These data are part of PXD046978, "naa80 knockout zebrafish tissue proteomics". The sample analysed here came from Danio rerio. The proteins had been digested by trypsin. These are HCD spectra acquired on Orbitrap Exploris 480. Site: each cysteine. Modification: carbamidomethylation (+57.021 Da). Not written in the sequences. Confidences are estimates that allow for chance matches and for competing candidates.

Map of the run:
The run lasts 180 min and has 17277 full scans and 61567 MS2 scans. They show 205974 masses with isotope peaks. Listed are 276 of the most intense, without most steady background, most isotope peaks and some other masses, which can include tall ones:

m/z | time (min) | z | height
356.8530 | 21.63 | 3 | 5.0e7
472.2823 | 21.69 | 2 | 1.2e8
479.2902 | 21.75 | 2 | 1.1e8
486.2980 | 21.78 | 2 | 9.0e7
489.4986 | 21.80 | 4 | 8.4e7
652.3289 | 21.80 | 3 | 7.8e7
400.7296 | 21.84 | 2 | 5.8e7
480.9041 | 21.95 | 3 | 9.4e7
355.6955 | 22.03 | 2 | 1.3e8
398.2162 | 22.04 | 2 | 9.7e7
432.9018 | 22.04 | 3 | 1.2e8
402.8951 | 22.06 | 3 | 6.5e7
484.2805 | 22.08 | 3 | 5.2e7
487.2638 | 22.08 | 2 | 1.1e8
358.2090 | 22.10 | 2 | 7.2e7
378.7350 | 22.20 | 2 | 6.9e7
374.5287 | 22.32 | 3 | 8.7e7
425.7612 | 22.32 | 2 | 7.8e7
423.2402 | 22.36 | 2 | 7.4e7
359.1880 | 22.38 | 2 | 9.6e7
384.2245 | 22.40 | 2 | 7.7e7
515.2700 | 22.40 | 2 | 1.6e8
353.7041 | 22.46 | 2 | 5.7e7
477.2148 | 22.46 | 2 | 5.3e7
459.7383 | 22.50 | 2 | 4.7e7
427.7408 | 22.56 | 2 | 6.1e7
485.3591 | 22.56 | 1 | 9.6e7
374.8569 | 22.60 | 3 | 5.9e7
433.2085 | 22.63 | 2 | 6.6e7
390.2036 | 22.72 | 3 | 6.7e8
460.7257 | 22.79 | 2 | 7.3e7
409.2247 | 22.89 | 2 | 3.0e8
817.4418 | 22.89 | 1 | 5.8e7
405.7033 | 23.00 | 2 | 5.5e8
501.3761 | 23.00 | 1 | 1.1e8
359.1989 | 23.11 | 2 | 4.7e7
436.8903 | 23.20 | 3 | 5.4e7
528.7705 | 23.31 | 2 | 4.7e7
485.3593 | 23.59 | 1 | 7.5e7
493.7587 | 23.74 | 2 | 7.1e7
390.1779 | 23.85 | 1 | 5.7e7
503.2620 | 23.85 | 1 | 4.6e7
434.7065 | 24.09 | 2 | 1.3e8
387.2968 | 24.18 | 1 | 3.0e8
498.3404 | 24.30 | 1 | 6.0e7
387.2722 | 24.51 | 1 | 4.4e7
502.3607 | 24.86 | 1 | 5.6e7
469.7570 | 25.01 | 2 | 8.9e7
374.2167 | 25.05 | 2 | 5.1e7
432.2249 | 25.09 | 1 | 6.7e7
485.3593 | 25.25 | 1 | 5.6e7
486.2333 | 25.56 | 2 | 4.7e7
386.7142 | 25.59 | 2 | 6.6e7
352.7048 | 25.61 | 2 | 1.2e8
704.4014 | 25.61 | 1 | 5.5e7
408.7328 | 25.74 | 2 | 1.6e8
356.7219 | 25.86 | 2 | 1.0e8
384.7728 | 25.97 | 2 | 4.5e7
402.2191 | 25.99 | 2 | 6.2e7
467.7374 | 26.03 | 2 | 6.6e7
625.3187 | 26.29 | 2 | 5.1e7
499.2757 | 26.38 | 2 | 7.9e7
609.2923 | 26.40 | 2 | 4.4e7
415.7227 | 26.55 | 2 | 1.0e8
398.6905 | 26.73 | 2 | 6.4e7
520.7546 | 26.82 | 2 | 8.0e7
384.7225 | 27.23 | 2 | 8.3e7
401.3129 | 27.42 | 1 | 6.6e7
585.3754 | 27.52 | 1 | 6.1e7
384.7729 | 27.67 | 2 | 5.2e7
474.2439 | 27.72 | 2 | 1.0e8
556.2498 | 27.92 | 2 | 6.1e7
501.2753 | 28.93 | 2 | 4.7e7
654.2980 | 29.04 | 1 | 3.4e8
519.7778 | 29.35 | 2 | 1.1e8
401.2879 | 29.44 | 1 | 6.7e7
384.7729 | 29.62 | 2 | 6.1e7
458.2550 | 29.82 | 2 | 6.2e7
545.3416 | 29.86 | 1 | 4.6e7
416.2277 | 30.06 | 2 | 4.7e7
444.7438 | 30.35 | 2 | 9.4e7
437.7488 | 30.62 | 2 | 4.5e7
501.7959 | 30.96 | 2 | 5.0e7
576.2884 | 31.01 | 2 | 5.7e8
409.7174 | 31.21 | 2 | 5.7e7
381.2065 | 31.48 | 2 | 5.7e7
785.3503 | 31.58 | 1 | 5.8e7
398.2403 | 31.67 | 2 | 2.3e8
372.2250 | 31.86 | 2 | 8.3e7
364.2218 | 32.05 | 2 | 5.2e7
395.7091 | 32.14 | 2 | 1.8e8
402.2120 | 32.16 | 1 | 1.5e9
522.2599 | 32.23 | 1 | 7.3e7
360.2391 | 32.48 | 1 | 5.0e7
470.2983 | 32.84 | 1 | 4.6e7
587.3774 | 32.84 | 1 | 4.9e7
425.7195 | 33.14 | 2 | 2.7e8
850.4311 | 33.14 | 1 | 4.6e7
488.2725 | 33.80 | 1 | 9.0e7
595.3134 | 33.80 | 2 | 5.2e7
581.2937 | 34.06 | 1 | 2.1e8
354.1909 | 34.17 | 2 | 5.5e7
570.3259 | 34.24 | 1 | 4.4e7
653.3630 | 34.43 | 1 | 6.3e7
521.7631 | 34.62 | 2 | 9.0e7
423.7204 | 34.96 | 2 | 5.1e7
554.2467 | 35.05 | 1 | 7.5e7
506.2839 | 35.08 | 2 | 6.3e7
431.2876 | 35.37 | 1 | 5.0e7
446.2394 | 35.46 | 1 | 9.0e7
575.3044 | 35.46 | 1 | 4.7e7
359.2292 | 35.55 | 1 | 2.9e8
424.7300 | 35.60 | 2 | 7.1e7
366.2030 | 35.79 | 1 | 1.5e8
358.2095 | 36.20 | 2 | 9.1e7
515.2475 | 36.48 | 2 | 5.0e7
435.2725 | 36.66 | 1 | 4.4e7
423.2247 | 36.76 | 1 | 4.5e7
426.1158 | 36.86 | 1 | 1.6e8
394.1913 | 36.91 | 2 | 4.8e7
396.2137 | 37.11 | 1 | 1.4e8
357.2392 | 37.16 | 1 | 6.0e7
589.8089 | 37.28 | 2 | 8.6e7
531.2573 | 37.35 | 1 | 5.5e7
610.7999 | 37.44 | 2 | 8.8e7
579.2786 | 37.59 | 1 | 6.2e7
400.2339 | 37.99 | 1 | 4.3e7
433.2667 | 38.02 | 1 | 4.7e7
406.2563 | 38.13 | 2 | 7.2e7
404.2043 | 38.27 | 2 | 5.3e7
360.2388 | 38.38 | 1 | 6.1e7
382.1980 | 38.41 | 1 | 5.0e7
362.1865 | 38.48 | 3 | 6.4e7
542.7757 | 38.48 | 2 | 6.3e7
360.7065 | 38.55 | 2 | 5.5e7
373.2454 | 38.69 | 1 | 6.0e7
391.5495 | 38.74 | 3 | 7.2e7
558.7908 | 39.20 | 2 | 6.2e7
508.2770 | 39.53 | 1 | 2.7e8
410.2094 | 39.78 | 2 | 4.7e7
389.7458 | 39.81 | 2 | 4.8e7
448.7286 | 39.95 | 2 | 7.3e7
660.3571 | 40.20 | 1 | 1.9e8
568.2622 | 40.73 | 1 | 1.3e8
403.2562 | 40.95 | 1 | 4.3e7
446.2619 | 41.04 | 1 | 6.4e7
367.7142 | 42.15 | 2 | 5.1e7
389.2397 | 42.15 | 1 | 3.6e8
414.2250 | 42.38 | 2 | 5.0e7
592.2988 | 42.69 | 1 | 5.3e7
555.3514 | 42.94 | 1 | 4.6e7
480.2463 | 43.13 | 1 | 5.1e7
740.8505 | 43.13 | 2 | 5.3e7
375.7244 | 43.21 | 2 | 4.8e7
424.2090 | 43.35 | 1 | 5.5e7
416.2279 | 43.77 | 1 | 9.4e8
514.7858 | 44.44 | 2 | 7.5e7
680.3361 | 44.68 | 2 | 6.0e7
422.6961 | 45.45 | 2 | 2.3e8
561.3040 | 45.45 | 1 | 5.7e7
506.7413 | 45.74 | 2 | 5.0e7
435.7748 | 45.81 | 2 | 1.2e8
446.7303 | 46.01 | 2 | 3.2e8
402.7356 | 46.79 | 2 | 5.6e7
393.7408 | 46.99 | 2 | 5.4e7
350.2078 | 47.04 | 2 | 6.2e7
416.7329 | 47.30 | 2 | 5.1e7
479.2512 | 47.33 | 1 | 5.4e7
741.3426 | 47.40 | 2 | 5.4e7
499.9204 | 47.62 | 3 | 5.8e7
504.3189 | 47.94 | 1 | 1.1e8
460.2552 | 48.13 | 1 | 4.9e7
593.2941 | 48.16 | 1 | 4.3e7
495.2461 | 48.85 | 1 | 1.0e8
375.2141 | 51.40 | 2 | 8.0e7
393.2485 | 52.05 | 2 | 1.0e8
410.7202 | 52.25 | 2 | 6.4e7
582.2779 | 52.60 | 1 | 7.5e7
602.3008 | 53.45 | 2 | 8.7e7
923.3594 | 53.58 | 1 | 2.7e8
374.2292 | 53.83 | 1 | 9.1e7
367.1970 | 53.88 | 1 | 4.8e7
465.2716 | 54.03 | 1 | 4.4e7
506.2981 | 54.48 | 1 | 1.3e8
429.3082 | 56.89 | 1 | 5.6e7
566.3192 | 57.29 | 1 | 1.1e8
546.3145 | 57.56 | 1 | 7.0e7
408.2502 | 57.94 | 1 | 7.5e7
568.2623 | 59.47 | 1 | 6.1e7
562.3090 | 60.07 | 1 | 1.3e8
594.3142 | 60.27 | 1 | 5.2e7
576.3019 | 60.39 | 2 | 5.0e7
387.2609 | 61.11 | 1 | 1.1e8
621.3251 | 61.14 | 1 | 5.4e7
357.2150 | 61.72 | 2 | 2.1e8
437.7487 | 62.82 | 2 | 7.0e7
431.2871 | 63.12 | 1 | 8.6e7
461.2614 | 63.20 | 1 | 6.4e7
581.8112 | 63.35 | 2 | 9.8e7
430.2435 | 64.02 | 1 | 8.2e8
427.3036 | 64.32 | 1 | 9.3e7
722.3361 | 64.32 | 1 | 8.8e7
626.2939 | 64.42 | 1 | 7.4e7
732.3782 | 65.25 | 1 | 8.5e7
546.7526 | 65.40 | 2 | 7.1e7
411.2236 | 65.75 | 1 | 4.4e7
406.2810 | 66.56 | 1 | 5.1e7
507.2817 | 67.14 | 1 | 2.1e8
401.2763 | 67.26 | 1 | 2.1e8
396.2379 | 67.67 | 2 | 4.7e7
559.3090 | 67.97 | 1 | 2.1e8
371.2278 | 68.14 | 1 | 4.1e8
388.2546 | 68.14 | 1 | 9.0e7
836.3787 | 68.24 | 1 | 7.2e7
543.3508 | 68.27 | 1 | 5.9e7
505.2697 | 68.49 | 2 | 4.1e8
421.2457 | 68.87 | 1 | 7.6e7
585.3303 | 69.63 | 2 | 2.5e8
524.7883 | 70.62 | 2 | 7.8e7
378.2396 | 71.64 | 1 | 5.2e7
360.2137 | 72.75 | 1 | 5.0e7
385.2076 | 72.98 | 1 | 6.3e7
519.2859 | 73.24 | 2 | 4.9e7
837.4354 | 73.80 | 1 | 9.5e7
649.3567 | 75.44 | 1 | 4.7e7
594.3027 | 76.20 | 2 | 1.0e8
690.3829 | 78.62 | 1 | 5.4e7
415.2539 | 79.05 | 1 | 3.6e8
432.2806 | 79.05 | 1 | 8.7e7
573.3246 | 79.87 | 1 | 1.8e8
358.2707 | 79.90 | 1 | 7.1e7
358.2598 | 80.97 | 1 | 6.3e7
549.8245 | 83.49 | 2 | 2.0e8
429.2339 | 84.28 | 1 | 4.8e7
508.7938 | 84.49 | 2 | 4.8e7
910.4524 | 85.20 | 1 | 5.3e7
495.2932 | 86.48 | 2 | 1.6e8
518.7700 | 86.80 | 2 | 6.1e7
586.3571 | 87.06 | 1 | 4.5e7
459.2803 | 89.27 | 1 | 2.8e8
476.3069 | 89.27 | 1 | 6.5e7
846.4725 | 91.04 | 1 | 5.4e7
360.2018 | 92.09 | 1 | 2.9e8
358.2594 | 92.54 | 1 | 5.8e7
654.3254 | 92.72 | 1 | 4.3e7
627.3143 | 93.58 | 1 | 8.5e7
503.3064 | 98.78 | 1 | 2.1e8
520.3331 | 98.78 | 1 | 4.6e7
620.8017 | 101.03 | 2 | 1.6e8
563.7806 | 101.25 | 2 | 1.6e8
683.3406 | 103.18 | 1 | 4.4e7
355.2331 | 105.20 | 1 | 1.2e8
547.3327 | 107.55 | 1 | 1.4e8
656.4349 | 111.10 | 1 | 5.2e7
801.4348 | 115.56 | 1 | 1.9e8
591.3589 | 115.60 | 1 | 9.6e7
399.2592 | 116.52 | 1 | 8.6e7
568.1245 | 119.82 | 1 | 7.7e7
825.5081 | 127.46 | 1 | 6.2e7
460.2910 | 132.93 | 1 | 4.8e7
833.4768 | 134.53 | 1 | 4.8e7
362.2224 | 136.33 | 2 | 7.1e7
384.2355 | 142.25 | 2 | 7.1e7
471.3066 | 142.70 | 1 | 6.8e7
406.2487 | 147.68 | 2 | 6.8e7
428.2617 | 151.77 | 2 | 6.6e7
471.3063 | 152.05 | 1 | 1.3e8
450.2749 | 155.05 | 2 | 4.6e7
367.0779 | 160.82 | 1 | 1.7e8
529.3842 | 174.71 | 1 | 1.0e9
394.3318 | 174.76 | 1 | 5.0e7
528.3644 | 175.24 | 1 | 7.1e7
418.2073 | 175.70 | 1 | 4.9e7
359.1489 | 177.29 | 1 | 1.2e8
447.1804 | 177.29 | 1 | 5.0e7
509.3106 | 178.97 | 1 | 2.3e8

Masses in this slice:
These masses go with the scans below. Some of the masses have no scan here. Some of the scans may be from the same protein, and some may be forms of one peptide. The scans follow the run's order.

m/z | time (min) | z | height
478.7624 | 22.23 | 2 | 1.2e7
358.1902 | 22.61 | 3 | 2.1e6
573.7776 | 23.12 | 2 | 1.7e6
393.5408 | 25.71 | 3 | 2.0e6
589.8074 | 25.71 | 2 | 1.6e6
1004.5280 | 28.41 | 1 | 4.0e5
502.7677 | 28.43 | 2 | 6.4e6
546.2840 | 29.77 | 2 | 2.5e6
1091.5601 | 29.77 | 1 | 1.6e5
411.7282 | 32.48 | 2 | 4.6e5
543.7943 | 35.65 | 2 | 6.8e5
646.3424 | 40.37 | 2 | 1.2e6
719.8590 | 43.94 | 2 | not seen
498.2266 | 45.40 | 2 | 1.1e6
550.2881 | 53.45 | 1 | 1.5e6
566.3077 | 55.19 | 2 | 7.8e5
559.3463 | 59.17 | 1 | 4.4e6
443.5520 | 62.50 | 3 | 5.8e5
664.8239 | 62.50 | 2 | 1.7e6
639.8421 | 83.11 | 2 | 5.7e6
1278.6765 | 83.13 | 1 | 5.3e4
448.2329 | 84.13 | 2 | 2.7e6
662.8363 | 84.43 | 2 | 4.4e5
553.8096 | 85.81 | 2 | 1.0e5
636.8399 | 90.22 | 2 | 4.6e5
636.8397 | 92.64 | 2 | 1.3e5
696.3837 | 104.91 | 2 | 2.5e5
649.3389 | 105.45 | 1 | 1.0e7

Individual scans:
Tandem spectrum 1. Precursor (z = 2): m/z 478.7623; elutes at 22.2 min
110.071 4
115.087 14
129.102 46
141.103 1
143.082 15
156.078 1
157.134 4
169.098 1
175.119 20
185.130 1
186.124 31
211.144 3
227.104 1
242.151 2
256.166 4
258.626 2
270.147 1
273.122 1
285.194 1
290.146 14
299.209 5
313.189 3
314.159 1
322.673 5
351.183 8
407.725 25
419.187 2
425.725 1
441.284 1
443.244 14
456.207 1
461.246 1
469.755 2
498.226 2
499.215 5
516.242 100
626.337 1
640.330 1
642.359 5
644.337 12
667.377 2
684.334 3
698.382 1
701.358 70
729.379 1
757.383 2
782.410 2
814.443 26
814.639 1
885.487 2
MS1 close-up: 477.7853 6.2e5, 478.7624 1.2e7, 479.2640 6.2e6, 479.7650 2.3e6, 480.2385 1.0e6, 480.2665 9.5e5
Possible peptides:
1) AALGKPEDR - 0.99
From: D-dopachrome decarboxylase (ddt, Q6IQL4)
Explained peaks:
175.12 → y1+ +R
290.15 → y2+ +D
419.19 → y3+ +E
516.24 → y4+ +P
258.63 → y4++
644.34 → y5+ +K
322.67 → y5++
701.36 → y6+ +G
351.18 → y6++
814.44 → y7+ +L
407.73 → y7++
885.49 → y8+ +A
443.24 → y8++
143.08 → b2+ +AA
256.17 → b3+ +L
313.19 → b4+ +G
441.28 → b5+ +K
667.38 → b7+ +PE
782.41 → b8+ +D
273.12 → y2-NH3+
499.22 → y4-NH3+
314.16 → y5-NH3++
684.33 → y6-NH3+
115.09 → a2+
285.19 → a4+
469.76 → parent-H2O++
157.13 → internal AL-CO
185.13 → internal AL
186.12 → internal GK
227.10 → internal PE
242.15 → internal ALG
299.21 → internal LGK

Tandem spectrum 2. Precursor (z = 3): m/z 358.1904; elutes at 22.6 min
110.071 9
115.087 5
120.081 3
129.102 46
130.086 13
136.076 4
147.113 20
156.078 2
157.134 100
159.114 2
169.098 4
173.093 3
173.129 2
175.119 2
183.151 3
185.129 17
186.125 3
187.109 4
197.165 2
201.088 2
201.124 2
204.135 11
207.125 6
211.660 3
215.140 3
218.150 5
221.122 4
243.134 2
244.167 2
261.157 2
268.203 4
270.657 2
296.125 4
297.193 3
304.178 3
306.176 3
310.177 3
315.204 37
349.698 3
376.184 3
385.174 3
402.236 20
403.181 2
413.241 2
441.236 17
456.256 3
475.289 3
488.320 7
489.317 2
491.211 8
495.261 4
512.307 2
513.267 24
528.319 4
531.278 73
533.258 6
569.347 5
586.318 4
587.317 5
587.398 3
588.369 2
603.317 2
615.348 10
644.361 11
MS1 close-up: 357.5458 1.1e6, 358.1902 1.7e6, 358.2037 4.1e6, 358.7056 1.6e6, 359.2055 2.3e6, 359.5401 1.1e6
Possible peptides:
1) RFHVAEEGK - 0.99
From: Phosphoglycerate kinase (pgk1, Q7ZV29)
Explained peaks:
147.11 → y1+ +K
204.14 → y2+ +G
533.26 → y5+ +AEE
304.18 → b2+ +RF
441.24 → b3+ +H
221.12 → b3++
270.66 → b4++ +V
306.18 → b5++ +A
129.10 → y1-H2O+
130.09 → y1-NH3+
186.13 → y2-H2O+
187.11 → y2-NH3+
413.24 → a3+
110.07 → Imm-H
120.08 → Imm-F

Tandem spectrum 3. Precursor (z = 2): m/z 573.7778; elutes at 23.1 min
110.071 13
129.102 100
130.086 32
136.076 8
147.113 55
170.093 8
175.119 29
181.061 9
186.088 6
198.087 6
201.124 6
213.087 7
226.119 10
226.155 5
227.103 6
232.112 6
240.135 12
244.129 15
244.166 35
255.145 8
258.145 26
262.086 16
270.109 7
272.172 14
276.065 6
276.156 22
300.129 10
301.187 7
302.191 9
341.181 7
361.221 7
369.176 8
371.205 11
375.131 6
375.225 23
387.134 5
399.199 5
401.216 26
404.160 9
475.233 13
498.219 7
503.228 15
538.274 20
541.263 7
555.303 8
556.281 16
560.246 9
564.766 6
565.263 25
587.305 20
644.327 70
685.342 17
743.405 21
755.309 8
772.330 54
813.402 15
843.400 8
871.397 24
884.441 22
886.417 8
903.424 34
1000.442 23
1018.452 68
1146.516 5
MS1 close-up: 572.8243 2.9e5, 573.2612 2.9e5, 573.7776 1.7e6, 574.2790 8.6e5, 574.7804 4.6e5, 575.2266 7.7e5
Possible peptides:
1) KDCVGPDVEK - 0.99
From: Phosphoglycerate kinase (pgk1, Q7ZV29)
Explained peaks:
147.11 → y1+ +K
276.16 → y2+ +E
375.23 → y3+ +V
587.31 → y5+ +PD
644.33 → y6+ +G
903.42 → y8+ +CV
1018.45 → y9+ +D
244.13 → b2+ +KD
404.16 → b3+ +C
503.23 → b4+ +V
560.25 → b5+ +G
772.33 → b7+ +PD
871.40 → b8+ +V
1000.44 → b9+ +E
129.10 → y1-H2O+
130.09 → y1-NH3+
258.15 → y2-H2O+
226.12 → b2-H2O+
227.10 → b2-NH3+
387.13 → b3-NH3+
755.31 → b7-NH3+
475.23 → a4+
843.40 → a8+
564.77 → parent-H2O++
565.26 → parent-NH3++
213.09 → internal PD
270.11 → internal GPD
276.07 → internal DC
369.18 → internal VGPD
375.13 → internal DCV

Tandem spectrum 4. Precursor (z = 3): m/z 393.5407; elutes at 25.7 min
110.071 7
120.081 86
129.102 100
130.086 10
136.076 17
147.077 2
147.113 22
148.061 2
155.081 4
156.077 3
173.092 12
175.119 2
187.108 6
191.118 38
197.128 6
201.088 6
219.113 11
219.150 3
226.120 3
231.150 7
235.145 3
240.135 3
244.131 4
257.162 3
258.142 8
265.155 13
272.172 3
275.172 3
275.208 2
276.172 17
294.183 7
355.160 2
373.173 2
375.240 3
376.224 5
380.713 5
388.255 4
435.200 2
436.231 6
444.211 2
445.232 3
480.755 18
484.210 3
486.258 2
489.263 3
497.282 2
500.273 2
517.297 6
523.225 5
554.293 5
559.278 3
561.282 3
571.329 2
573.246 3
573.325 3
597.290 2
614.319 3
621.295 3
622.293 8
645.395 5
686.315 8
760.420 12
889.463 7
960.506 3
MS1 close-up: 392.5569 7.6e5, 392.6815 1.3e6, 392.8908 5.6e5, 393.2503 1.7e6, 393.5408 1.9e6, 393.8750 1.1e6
Possible peptides:
1) AFAEDKEIQK - 0.99
From: Anterior gradient protein 2 homolog (agr2, Q5RZ65)
Explained peaks:
147.11 → y1+ +K
275.17 → y2+ +Q
388.26 → y3+ +I
517.30 → y4+ +E
645.40 → y5+ +K
760.42 → y6+ +D
380.71 → y6++
889.46 → y7+ +E
445.23 → y7++
960.51 → y8+ +A
480.76 → y8++
554.29 → y9++ +F
219.11 → b2+ +AF
129.10 → y1-H2O+
130.09 → y1-NH3+
257.16 → y2-H2O+
258.14 → y2-NH3+
500.27 → y4-NH3+
436.23 → y7-H2O++
444.21 → b8-NH3++
191.12 → a2+
173.09 → internal AE-CO
201.09 → internal AE
244.13 → internal DK
355.16 → internal EDK-H2O
373.17 → internal EDK
486.26 → internal DKEI
120.08 → Imm-F

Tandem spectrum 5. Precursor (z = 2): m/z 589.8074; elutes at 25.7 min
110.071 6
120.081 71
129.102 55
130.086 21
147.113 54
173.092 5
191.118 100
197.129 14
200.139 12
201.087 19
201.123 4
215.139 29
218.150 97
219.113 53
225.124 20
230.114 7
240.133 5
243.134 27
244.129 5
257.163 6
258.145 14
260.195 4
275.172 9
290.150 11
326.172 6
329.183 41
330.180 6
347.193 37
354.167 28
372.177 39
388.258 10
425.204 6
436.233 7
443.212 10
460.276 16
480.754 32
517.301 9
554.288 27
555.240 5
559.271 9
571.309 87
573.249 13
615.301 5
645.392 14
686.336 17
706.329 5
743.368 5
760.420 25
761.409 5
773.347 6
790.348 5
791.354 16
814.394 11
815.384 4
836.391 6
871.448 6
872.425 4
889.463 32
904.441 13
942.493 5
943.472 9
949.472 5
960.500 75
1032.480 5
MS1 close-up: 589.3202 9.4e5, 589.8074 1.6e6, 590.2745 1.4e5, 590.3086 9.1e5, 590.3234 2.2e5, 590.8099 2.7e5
The same neutral mass as scan 4, in a different charge state and at about the same time. Shared peaks include that scan's y3+, y4+, y5+, y6+, y7+, y8+, y8++ and y9++.
Possible peptides:
1) AFAEDKEIQK - 0.99
From: Anterior gradient protein 2 homolog (agr2, Q5RZ65)
Explained peaks:
147.11 → y1+ +K
275.17 → y2+ +Q
388.26 → y3+ +I
517.30 → y4+ +E
645.39 → y5+ +K
760.42 → y6+ +D
889.46 → y7+ +E
960.50 → y8+ +A
480.75 → y8++
554.29 → y9++ +F
219.11 → b2+ +AF
290.15 → b3+ +A
791.35 → b7+
904.44 → b8+ +I
129.10 → y1-H2O+
130.09 → y1-NH3+
257.16 → y2-H2O+
258.15 → y2-NH3+
871.45 → y7-H2O+
436.23 → y7-H2O++
942.49 → y8-H2O+
943.47 → y8-NH3+
773.35 → b7-H2O+
191.12 → a2+
173.09 → internal AE-CO
201.09 → internal AE
215.14 → internal EI-CO
225.12 → internal EI-H2O
243.13 → internal EI
244.13 → internal DK
120.08 → Imm-F

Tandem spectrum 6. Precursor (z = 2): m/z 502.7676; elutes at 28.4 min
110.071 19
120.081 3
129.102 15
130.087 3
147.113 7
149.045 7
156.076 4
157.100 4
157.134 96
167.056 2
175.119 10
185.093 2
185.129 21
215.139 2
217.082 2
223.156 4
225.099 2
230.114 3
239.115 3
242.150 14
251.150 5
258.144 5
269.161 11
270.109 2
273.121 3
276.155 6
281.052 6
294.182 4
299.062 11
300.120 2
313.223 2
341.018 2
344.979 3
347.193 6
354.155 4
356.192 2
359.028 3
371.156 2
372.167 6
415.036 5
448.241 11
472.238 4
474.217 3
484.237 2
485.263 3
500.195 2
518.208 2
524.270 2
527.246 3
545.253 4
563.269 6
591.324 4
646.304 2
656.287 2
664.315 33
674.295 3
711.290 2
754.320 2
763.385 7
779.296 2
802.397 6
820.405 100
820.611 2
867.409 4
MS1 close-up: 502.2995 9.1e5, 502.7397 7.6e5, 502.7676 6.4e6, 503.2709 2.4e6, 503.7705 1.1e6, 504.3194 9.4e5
Possible peptides:
1) AIGVTDTAEK - 0.99
From: D-dopachrome decarboxylase (ddt, Q6IQL4)
Explained peaks:
147.11 → y1+ +K
276.16 → y2+ +E
347.19 → y3+ +A
448.24 → y4+ +T
563.27 → y5+ +D
664.32 → y6+ +T
763.39 → y7+ +V
820.41 → y8+ +G
185.13 → b2+ +AI
242.15 → b3+ +G
129.10 → y1-H2O+
130.09 → y1-NH3+
258.14 → y2-H2O+
545.25 → y5-H2O+
646.30 → y6-H2O+
802.40 → y8-H2O+
157.13 → a2+
217.08 → internal TD

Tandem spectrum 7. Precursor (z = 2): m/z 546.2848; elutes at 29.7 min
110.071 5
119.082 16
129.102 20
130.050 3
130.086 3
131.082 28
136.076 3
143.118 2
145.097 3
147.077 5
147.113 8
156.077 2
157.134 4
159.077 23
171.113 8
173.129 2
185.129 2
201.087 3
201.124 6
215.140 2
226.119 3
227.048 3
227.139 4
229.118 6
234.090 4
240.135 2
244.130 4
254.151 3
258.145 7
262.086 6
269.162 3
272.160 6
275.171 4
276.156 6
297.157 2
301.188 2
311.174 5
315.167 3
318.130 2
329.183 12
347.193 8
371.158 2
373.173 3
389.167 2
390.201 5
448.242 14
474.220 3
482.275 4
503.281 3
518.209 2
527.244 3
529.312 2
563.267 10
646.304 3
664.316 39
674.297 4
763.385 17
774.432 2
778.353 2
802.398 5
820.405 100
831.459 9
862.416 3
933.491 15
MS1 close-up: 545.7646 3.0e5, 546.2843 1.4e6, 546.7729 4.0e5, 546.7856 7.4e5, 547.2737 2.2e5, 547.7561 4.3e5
Compared with scan 6, the neutral mass is about 87.03 Da heavier. Shared peaks include scan 6's y1+, y2+, y3+, y4+, y5+, y6+, y7+ and y8+. Shifted by that mass: that scan's b2+ to 272.16 (b3+ here), b3+ to 329.18 (b4+ here).
Possible peptides:
1) SAIGVTDTAEK - 0.99
From: D-dopachrome decarboxylase (ddt, Q6IQL4)
Explained peaks:
147.11 → y1+ +K
276.16 → y2+ +E
347.19 → y3+ +A
448.24 → y4+ +T
563.27 → y5+ +D
664.32 → y6+ +T
763.39 → y7+ +V
820.41 → y8+ +G
933.49 → y9+ +I
159.08 → b2+ +SA
272.16 → b3+ +I
329.18 → b4+ +G
129.10 → y1-H2O+
130.09 → y1-NH3+
258.15 → y2-H2O+
646.30 → y6-H2O+
802.40 → y8-H2O+
254.15 → b3-H2O+
311.17 → b4-H2O+
131.08 → a2+
301.19 → a4+
143.12 → internal IG-CO
157.13 → internal AI-CO
171.11 → internal IG
173.13 → internal VT-CO
185.13 → internal AI
201.09 → internal AE
201.12 → internal VT
318.13 → internal TDT
373.17 → internal GVTD
389.17 → internal TDTA

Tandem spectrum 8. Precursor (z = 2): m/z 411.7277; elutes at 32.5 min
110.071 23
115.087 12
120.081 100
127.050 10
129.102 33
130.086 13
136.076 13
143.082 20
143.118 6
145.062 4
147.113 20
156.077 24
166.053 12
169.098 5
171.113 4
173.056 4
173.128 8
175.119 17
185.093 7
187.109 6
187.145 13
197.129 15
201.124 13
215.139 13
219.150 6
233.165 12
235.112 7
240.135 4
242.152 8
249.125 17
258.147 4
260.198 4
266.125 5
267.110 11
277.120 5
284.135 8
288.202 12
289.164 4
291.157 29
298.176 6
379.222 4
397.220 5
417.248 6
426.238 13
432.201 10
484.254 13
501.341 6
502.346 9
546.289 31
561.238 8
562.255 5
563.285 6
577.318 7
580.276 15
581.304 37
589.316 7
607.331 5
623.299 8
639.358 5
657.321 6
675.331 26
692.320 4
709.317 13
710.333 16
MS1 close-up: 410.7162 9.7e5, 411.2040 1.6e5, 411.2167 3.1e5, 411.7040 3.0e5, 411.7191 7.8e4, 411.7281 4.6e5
Possible peptides:
1) AAVPSIQH - 0.99
From: Phosphoglycerate kinase (pgk1, Q7ZV29)
Explained peaks:
156.08 → y1+ +H
284.14 → y2+ +Q
397.22 → y3+ +I
484.25 → y4+ +S
581.30 → y5+ +P
291.16 → y5++
143.08 → b2+ +AA
242.15 → b3+ +V
426.24 → b5+ +PS
266.13 → y2-H2O+
267.11 → y2-NH3+
115.09 → a2+
298.18 → internal PSI
110.07 → Imm-H

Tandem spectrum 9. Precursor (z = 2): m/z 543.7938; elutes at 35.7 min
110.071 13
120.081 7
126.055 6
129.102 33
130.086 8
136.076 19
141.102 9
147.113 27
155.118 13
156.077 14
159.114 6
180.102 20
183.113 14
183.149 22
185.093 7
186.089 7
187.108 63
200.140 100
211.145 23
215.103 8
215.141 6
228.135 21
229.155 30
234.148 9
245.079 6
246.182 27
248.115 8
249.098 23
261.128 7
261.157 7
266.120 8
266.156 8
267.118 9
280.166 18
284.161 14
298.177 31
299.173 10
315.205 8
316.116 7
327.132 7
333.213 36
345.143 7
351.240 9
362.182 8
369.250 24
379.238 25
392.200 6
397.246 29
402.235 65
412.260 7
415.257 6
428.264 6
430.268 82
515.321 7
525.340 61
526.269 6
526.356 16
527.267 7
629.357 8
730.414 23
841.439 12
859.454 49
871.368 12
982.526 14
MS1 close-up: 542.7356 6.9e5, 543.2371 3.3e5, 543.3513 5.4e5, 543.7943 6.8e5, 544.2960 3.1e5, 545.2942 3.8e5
Possible peptides:
1) NIETNLPASK - 0.99
From: D-dopachrome decarboxylase (ddt, Q6IQL4)
Explained peaks:
147.11 → y1+ +K
234.15 → y2+ +S
402.24 → y4+ +PA
515.32 → y5+ +L
629.36 → y6+ +N
730.41 → y7+ +T
859.45 → y8+ +E
228.14 → b2+ +NI
129.10 → y1-H2O+
130.09 → y1-NH3+
841.44 → y8-H2O+
200.14 → a2+
327.13 → internal ETN-H2O
345.14 → internal ETN

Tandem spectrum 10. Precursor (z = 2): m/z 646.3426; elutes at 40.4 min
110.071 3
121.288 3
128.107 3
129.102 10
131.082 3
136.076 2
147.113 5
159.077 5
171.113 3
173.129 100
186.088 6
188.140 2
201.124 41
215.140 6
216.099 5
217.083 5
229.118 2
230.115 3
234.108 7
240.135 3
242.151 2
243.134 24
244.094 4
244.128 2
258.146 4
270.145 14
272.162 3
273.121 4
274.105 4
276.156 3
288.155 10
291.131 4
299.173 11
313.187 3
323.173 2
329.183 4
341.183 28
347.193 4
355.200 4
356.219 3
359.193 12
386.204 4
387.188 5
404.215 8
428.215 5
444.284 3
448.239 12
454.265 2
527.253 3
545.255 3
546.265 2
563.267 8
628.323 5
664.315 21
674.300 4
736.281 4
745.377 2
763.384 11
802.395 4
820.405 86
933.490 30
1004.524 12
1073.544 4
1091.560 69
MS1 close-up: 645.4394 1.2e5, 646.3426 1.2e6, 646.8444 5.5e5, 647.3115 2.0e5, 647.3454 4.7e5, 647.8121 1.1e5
Relative to scan 7, the neutral mass is about 200.12 Da heavier. The peaks in common include that scan's y2+, y3+, y4+, y5+, y6+, y7+, y8+ and y9+. Moved by the same mass: that scan's b2+ to 359.19 (b4+ here).
Possible peptides:
1) TVSAIGVTDTAEK - 0.99
From: D-dopachrome decarboxylase (ddt, Q6IQL4)
Explained peaks:
147.11 → y1+ +K
276.16 → y2+ +E
347.19 → y3+ +A
448.24 → y4+ +T
563.27 → y5+ +D
664.32 → y6+ +T
763.38 → y7+ +V
820.41 → y8+ +G
933.49 → y9+ +I
1004.52 → y10+ +A
1091.56 → y11+ +S
201.12 → b2+ +TV
288.16 → b3+ +S
359.19 → b4+ +A
129.10 → y1-H2O+
258.15 → y2-H2O+
329.18 → y3-H2O+
545.26 → y5-H2O+
745.38 → y7-H2O+
802.40 → y8-H2O+
1073.54 → y11-H2O+
270.15 → b3-H2O+
341.18 → b4-H2O+
454.27 → b5-H2O+
173.13 → a2+
131.08 → internal SA-CO
159.08 → internal SA
171.11 → internal IG
217.08 → internal TD
242.15 → internal AIG
272.16 → internal SAI

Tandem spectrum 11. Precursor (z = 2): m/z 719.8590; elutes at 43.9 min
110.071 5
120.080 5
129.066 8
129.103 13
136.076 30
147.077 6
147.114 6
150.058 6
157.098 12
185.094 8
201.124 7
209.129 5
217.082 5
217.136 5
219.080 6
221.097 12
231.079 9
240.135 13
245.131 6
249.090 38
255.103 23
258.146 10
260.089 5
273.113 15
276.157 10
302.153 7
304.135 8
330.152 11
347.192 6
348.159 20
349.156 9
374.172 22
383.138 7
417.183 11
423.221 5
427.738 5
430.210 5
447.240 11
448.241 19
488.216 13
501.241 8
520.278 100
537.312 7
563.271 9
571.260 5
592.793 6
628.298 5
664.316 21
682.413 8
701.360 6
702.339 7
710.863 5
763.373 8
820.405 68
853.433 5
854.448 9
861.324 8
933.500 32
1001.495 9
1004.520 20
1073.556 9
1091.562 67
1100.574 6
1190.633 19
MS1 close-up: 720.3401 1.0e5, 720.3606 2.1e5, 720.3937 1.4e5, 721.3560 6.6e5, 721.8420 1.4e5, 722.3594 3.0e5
Against scan 10, this peptide measures about 147.03 Da heavier. The peaks in common include that scan's y4+, y5+, y6+, y7+, y8+, y9+, y10+ and y11+. Moved by the same mass: scan 10's b2+ to 348.16 (b3+ here).
Possible peptides:
1) M[+15.9949]TVSAIGVTDTAEK - 0.99
From: D-dopachrome decarboxylase (ddt, Q6IQL4)
Explained peaks:
147.11 → y1+ +K
276.16 → y2+ +E
347.19 → y3+ +A
448.24 → y4+ +T
563.27 → y5+ +D
664.32 → y6+ +T
763.37 → y7+ +V
820.41 → y8+ +G
933.50 → y9+ +I
1004.52 → y10+ +A
1091.56 → y11+ +S
1190.63 → y12+ +V
249.09 → b2+ +M[+15.9949]T
348.16 → b3+ +V
129.10 → y1-H2O+
258.15 → y2-H2O+
1073.56 → y11-H2O+
185.09 → b2-CH4SO+
231.08 → b2-H2O+
330.15 → b3-H2O+
417.18 → b4-H2O+
488.22 → b5-H2O+
221.10 → a2+
710.86 → parent-H2O++
157.10 → internal GV
201.12 → internal TV
217.08 → internal TD

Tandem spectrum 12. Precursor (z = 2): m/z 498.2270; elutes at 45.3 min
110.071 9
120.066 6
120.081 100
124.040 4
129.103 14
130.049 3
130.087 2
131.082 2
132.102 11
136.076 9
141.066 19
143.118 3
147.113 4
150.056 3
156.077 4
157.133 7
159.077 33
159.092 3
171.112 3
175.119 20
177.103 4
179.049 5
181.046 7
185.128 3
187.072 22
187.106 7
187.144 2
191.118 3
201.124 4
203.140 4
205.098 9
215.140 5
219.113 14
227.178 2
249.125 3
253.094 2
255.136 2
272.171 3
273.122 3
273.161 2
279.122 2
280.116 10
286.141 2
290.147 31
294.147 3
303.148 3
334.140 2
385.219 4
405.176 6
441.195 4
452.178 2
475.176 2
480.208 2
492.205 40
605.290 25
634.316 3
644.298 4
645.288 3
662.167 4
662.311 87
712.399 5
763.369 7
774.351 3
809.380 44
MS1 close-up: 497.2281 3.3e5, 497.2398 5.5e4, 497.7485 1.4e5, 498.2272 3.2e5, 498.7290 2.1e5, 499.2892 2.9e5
Possible peptides:
1) GEFGLSDDR - 0.99
From: D-dopachrome decarboxylase (ddt, Q6IQL4)
Explained peaks:
175.12 → y1+ +R
290.15 → y2+ +D
405.18 → y3+ +D
492.21 → y4+ +S
605.29 → y5+ +L
303.15 → y5++
662.31 → y6+ +G
809.38 → y7+ +F
187.07 → b2+ +GE
334.14 → b3+ +F
273.12 → y2-NH3+
475.18 → y4-NH3+
294.15 → y5-H2O++
644.30 → y6-H2O+
645.29 → y6-NH3+
159.08 → a2+
143.12 → internal GL-CO
171.11 → internal GL
177.10 → internal FG-CO
201.12 → internal LS
205.10 → internal FG
120.08 → Imm-F

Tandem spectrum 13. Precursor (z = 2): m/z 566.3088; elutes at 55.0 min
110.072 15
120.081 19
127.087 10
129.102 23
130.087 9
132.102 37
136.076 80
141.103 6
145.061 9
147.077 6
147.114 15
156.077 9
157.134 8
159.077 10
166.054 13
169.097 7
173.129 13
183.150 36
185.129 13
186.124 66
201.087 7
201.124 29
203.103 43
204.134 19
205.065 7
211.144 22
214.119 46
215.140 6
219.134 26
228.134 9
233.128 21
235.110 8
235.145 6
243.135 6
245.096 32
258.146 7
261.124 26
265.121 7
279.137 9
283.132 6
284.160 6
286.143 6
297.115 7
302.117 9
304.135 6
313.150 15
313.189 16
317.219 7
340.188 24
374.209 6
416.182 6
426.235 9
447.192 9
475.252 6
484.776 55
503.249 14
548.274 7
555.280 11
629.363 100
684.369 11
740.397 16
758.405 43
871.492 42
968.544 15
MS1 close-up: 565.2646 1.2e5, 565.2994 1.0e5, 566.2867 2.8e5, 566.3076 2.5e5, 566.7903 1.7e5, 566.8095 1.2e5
Possible peptides:
1) YPLEPSQIGK - 0.99
From: D-dopachrome decarboxylase (ddt, Q6IQL4)
Explained peaks:
147.11 → y1+ +K
204.13 → y2+ +G
317.22 → y3+ +I
629.36 → y6+ +PSQ
758.41 → y7+ +E
871.49 → y8+ +L
968.54 → y9+ +P
484.78 → y9++
261.12 → b2+ +YP
374.21 → b3+ +L
503.25 → b4+ +E
129.10 → y1-H2O+
130.09 → y1-NH3+
186.12 → y2-H2O+
258.15 → y5-NH3++
740.40 → y7-H2O+
233.13 → a2+
313.15 → internal PSQ
340.19 → internal PLE
426.24 → internal PSQI
136.08 → Imm-Y

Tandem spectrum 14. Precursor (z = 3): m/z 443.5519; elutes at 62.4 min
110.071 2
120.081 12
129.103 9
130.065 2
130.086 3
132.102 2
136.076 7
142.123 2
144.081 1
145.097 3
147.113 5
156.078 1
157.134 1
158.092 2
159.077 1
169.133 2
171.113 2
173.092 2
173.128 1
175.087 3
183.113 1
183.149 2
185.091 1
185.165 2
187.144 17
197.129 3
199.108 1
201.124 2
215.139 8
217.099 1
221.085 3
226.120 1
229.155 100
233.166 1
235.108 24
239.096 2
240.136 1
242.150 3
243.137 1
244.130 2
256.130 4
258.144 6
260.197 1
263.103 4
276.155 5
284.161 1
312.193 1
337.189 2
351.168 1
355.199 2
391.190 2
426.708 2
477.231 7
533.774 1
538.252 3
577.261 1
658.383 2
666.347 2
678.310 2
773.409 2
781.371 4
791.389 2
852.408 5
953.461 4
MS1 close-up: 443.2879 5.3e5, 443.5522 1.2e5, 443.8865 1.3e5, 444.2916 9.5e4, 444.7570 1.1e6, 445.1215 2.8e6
Possible peptides:
1) DFITADKFDEK - 0.99
From: Phosphoglycerate kinase (pgk1, Q7ZV29)
Explained peaks:
147.11 → y1+ +K
276.16 → y2+ +E
538.25 → y4+ +FD
666.35 → y5+ +K
781.37 → y6+ +D
391.19 → y6++
852.41 → y7+ +A
426.71 → y7++
953.46 → y8+ +T
533.77 → y9++ +I
263.10 → b2+ +DF
477.23 → b4+ +IT
791.39 → b7+ +ADK
129.10 → y1-H2O+
130.09 → y1-NH3+
258.14 → y2-H2O+
235.11 → a2+
120.08 → Imm-F

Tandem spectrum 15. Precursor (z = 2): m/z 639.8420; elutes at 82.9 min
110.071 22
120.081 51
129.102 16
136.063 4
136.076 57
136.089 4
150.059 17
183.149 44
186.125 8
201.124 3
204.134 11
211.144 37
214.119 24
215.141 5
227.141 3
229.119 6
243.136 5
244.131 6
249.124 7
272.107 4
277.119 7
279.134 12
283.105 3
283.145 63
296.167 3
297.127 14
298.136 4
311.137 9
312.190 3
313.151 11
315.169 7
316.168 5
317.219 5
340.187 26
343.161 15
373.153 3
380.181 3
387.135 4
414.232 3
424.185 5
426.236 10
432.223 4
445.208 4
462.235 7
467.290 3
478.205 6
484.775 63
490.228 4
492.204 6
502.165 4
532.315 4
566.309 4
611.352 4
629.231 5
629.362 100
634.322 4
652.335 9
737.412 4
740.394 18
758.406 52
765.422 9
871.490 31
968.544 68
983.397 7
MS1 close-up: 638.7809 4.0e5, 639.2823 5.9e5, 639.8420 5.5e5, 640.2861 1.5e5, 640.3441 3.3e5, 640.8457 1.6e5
Against scan 13, the neutral mass is about 147.07 Da heavier. Shared peaks include scan 13's y2+, y3+, y6+, y7+, y8+, y9+ and y9++.
Possible peptides:
1) FYPLEPSQIGK - 0.99
From: D-dopachrome decarboxylase (ddt, Q6IQL4)
Explained peaks:
204.13 → y2+ +GK
317.22 → y3+ +I
532.32 → y5+ +SQ
629.36 → y6+ +P
758.41 → y7+ +E
871.49 → y8+ +L
968.54 → y9+ +P
484.78 → y9++
566.31 → y10++ +Y
311.14 → b2+ +FY
129.10 → y1-H2O+
186.13 → y2-H2O+
611.35 → y6-H2O+
740.39 → y7-H2O+
283.15 → a2+
183.15 → internal PL-CO
211.14 → internal PL
215.14 → internal LE-CO
243.14 → internal LE
313.15 → internal PSQ
340.19 → internal PLE
426.24 → internal PSQI
652.34 → internal PLEPSQ
120.08 → Imm-F
136.08 → Imm-Y

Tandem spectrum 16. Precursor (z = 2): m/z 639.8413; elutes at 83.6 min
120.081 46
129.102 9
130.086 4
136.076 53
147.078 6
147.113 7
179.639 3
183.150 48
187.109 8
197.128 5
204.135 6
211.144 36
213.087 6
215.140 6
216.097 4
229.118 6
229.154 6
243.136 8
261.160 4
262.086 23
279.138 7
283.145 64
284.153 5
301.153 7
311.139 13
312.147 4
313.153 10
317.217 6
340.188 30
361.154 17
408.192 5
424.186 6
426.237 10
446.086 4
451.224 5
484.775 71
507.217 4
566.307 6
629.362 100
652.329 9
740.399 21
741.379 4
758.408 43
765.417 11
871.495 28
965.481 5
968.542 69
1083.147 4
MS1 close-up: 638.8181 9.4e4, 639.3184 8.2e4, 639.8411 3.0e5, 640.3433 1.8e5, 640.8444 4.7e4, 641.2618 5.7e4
Same precursor as scan 15. Recurring here: scan 15's y2+, y3+, y6+, y7+, y8+, y9+, y9++ and y10++.
Possible peptides:
1) FYPLEPSQIGK - 0.99
From: D-dopachrome decarboxylase (ddt, Q6IQL4)
Explained peaks:
147.11 → y1+ +K
204.14 → y2+ +G
317.22 → y3+ +I
629.36 → y6+ +PSQ
758.41 → y7+ +E
871.50 → y8+ +L
968.54 → y9+ +P
484.78 → y9++
566.31 → y10++ +Y
311.14 → b2+ +FY
408.19 → b3+ +P
129.10 → y1-H2O+
130.09 → y1-NH3+
187.11 → y2-NH3+
740.40 → y7-H2O+
741.38 → y7-NH3+
283.15 → a2+
183.15 → internal PL-CO
211.14 → internal PL
215.14 → internal LE-CO
216.10 → internal SQ
243.14 → internal LE
313.15 → internal PSQ
340.19 → internal PLE
426.24 → internal PSQI
652.33 → internal PLEPSQ
120.08 → Imm-F
136.08 → Imm-Y

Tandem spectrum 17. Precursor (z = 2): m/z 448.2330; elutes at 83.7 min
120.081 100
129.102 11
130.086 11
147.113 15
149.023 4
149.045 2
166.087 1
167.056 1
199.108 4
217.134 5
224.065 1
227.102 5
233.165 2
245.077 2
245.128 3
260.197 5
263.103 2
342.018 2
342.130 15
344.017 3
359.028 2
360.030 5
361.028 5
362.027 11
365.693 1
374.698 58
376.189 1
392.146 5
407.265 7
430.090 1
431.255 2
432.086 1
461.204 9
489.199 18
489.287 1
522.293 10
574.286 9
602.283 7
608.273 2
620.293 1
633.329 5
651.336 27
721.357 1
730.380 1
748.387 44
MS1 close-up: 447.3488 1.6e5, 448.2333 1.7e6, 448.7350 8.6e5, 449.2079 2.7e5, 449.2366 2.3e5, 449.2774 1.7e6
Possible peptides:
1) FPEDFLK - 0.99
From: D-dopachrome decarboxylase (ddt, Q6IQL4)
Explained peaks:
147.11 → y1+ +K
260.20 → y2+ +L
407.27 → y3+ +F
522.29 → y4+ +D
651.34 → y5+ +E
748.39 → y6+ +P
374.70 → y6++
245.13 → b2+ +FP
489.20 → b4+ +ED
129.10 → y1-H2O+
130.09 → y1-NH3+
633.33 → y5-H2O+
730.38 → y6-H2O+
365.69 → y6-H2O++
217.13 → a2+
461.20 → a4+
199.11 → internal PE-CO
227.10 → internal PE
245.08 → internal ED
263.10 → internal DF
342.13 → internal PED
376.19 → internal DFL
392.15 → internal EDF
602.28 → internal PEDFL
120.08 → Imm-F

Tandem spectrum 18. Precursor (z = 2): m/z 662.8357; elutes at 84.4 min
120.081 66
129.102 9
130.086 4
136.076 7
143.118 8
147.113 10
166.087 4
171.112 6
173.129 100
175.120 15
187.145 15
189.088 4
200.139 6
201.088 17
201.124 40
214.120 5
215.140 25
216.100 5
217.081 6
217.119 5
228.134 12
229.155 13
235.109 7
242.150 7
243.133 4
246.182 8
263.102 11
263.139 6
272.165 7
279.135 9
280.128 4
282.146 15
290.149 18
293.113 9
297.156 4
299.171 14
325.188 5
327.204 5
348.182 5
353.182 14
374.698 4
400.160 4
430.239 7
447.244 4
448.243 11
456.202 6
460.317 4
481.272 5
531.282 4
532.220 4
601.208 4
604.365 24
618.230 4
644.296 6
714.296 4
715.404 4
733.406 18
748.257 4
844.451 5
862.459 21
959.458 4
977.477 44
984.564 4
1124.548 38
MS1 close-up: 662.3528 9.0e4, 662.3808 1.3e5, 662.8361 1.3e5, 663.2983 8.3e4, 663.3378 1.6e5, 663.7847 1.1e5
Possible peptides:
1) SLFDEEGSTIVK - 0.99
From: Phosphoglycerate kinase (pgk1, Q7ZV29)
Explained peaks:
147.11 → y1+ +K
246.18 → y2+ +V
460.32 → y4+ +TI
604.37 → y6+ +GS
733.41 → y7+ +E
862.46 → y8+ +E
977.48 → y9+ +D
1124.55 → y10+ +F
201.12 → b2+ +SL
129.10 → y1-H2O+
130.09 → y1-NH3+
229.16 → y2-NH3+
715.40 → y7-H2O+
844.45 → y8-H2O+
959.46 → y9-H2O+
173.13 → a2+
187.15 → internal TI-CO
189.09 → internal ST
215.14 → internal TI
235.11 → internal FD-CO
263.10 → internal FD
120.08 → Imm-F

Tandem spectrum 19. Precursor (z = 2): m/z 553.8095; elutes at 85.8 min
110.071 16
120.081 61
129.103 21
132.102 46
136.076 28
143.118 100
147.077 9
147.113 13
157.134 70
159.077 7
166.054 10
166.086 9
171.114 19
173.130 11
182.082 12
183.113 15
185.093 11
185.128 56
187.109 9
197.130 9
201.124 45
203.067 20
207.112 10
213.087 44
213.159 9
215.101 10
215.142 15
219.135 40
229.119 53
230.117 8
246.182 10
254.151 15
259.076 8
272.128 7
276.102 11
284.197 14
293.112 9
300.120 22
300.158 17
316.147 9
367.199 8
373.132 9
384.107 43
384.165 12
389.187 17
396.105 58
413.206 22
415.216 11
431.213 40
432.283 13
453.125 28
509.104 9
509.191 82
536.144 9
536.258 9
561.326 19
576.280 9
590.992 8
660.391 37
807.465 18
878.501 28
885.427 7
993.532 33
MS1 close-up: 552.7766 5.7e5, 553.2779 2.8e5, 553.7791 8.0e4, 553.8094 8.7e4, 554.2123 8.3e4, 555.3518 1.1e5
Possible peptides:
1) LDAFVESVVK - 0.99
From: V-type proton ATPase subunit C 1-A (atp6v1c1a, Q7T385)
Explained peaks:
147.11 → y1+ +K
246.18 → y2+ +V
432.28 → y4+ +SV
561.33 → y5+ +E
660.39 → y6+ +V
807.47 → y7+ +F
878.50 → y8+ +A
993.53 → y9+ +D
229.12 → b2+ +LD
300.16 → b3+ +A
129.10 → y1-H2O+
201.12 → a2+
120.08 → Imm-F

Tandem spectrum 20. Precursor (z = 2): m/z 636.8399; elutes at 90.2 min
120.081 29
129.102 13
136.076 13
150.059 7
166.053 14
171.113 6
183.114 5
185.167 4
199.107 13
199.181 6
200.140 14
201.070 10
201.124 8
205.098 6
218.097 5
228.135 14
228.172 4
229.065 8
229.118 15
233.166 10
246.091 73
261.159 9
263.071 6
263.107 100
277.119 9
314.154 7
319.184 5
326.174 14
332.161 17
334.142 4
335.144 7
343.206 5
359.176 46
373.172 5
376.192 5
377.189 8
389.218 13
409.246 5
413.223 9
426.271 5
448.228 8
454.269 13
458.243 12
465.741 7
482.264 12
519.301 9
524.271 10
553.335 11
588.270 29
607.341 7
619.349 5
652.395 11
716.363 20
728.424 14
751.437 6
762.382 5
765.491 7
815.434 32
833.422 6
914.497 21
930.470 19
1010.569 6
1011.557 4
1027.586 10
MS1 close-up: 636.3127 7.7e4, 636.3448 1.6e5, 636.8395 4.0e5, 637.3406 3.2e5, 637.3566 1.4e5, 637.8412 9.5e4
Possible peptides:
1) MNLVVKPDLPM[+15.9949] - 0.99
From: D-dopachrome decarboxylase (ddt, Q6IQL4)
Explained peaks:
166.05 → y1+ +M[+15.9949]
263.11 → y2+ +P
376.19 → y3+ +L
588.27 → y5+ +PD
716.36 → y6+ +K
815.43 → y7+ +V
914.50 → y8+ +V
1027.59 → y9+ +L
246.09 → b2+ +MN
359.18 → b3+ +L
458.24 → b4+ +V
343.21 → b6++ +VK
1010.57 → b9+ +PDL
199.11 → y2-CH4SO+
524.27 → y5-CH4SO+
751.44 → y7-CH4SO+
229.07 → b2-NH3+
218.10 → a2+
200.14 → internal NL-CO
201.12 → internal DL-CO
228.14 → internal NL
228.17 → internal VK
229.12 → internal DL
326.17 → internal PDL
426.27 → internal NLVV
454.27 → internal KPDL

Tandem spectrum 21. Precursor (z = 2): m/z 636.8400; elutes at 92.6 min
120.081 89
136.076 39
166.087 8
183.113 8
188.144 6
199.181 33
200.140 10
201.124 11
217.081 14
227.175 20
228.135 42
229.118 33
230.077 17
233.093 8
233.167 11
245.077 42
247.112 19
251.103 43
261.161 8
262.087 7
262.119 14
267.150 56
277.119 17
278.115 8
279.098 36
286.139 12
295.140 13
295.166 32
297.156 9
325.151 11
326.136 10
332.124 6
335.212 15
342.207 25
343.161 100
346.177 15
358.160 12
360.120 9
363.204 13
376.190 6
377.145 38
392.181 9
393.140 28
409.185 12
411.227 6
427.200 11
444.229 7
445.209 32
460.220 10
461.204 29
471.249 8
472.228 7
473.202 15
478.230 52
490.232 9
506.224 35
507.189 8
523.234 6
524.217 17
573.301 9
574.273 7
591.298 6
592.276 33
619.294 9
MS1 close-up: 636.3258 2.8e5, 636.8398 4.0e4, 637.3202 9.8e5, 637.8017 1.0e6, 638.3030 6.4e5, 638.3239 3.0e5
Possible peptides: none found

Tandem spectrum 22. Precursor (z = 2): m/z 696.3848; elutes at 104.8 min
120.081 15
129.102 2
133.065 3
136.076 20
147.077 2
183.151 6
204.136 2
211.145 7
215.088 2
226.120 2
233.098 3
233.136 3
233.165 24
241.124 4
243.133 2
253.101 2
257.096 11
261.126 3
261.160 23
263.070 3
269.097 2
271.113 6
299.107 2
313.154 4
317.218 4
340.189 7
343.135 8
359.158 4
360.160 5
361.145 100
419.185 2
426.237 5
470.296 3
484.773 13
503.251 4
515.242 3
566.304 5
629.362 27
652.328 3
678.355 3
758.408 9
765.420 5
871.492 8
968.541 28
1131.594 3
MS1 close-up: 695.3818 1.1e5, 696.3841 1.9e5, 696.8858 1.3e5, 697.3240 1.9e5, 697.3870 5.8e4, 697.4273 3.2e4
Against scan 15, this peptide measures about 113.09 Da heavier. Shared peaks include scan 15's y2+, y3+, y6+, y7+, y8+, y9+, y9++ and y10++.
Possible peptides:
1) LFYPLEPSQIGK - 0.99
From: D-dopachrome decarboxylase (ddt, Q6IQL4)
Explained peaks:
204.14 → y2+ +GK
317.22 → y3+ +I
629.36 → y6+ +PSQ
758.41 → y7+ +E
871.49 → y8+ +L
968.54 → y9+ +P
484.77 → y9++
1131.59 → y10+ +Y
566.30 → y10++
261.16 → b2+ +LF
129.10 → y1-H2O+
233.17 → a2+
183.15 → internal PL-CO
211.15 → internal PL
243.13 → internal LE
261.13 → internal YP
313.15 → internal PSQ
340.19 → internal PLE
426.24 → internal PSQI
503.25 → internal YPLE
652.33 → internal PLEPSQ
120.08 → Imm-F
136.08 → Imm-Y

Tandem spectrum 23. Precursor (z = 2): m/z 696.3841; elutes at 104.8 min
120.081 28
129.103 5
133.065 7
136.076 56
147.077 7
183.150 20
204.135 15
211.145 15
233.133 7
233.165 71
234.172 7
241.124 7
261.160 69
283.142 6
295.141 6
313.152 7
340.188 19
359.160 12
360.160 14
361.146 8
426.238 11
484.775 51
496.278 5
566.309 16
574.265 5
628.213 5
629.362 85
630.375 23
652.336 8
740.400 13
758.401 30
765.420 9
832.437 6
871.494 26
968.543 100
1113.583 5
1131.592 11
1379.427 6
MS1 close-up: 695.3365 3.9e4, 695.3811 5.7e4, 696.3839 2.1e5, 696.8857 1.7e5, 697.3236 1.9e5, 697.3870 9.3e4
The same precursor as scan 22 and at about the same time. Shared peaks include that scan's b2+, y2+, y6+, y7+, y8+, y9+, y9++ and y10++.
Possible peptides:
1) LFYPLEPSQIGK - 0.99
From: D-dopachrome decarboxylase (ddt, Q6IQL4)
Explained peaks:
204.14 → y2+ +GK
629.36 → y6+
758.40 → y7+ +E
871.49 → y8+ +L
968.54 → y9+ +P
484.78 → y9++
566.31 → y10++ +Y
261.16 → b2+ +LF
129.10 → y1-H2O+
740.40 → y7-H2O+
233.17 → a2+
183.15 → internal PL-CO
211.15 → internal PL
295.14 → internal PSQ-H2O
313.15 → internal PSQ
340.19 → internal PLE
426.24 → internal PSQI
652.34 → internal PLEPSQ
120.08 → Imm-F
136.08 → Imm-Y

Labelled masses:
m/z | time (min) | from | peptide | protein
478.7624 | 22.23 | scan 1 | AALGKPEDR | ddt
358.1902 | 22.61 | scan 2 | RFHVAEEGK | pgk1
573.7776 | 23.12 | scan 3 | KDCVGPDVEK | pgk1
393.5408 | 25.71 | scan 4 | AFAEDKEIQK | agr2
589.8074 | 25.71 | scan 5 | AFAEDKEIQK | agr2
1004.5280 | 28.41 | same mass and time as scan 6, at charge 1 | AIGVTDTAEK | ddt
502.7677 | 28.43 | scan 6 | AIGVTDTAEK | ddt
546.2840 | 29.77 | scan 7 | SAIGVTDTAEK | ddt
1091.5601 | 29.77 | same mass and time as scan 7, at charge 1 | SAIGVTDTAEK | ddt
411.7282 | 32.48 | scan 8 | AAVPSIQH | pgk1
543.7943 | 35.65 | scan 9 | NIETNLPASK | ddt
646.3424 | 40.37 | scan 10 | TVSAIGVTDTAEK | ddt
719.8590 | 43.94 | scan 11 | M[+15.9949]TVSAIGVTDTAEK | ddt
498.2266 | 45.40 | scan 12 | GEFGLSDDR | ddt
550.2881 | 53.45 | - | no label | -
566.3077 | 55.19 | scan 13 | YPLEPSQIGK | ddt
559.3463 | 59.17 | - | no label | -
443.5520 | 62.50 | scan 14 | DFITADKFDEK | pgk1
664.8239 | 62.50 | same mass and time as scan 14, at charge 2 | DFITADKFDEK | pgk1
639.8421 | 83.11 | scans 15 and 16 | FYPLEPSQIGK | ddt
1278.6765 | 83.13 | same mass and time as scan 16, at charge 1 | FYPLEPSQIGK | ddt
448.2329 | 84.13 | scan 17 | FPEDFLK | ddt
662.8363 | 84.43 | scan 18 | SLFDEEGSTIVK | pgk1
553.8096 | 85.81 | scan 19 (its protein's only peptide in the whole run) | LDAFVESVVK | atp6v1c1a (rests on one peptide)
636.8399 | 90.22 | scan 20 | MNLVVKPDLPM[+15.9949] | ddt
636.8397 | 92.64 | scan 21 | no label | -
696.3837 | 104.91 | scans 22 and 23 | LFYPLEPSQIGK | ddt
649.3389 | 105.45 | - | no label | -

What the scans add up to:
- Scans 1, 6, 7, 9, 10, 11, 12, 13, 15, 16, 17, 20, 22 and 23: 12 peptides of D-dopachrome decarboxylase (ddt, Q6IQL4). These scans cover residues 5-21, 29-48, 60-73, 87-95 and 99-110 of its 118 residues.
- Scans 2, 3, 8, 14 and 18: 5 peptides of Phosphoglycerate kinase (pgk1, Q7ZV29). These scans cover residues 42-49, 97-106, 123-131, 256-267 and 285-295 of its 417 residues.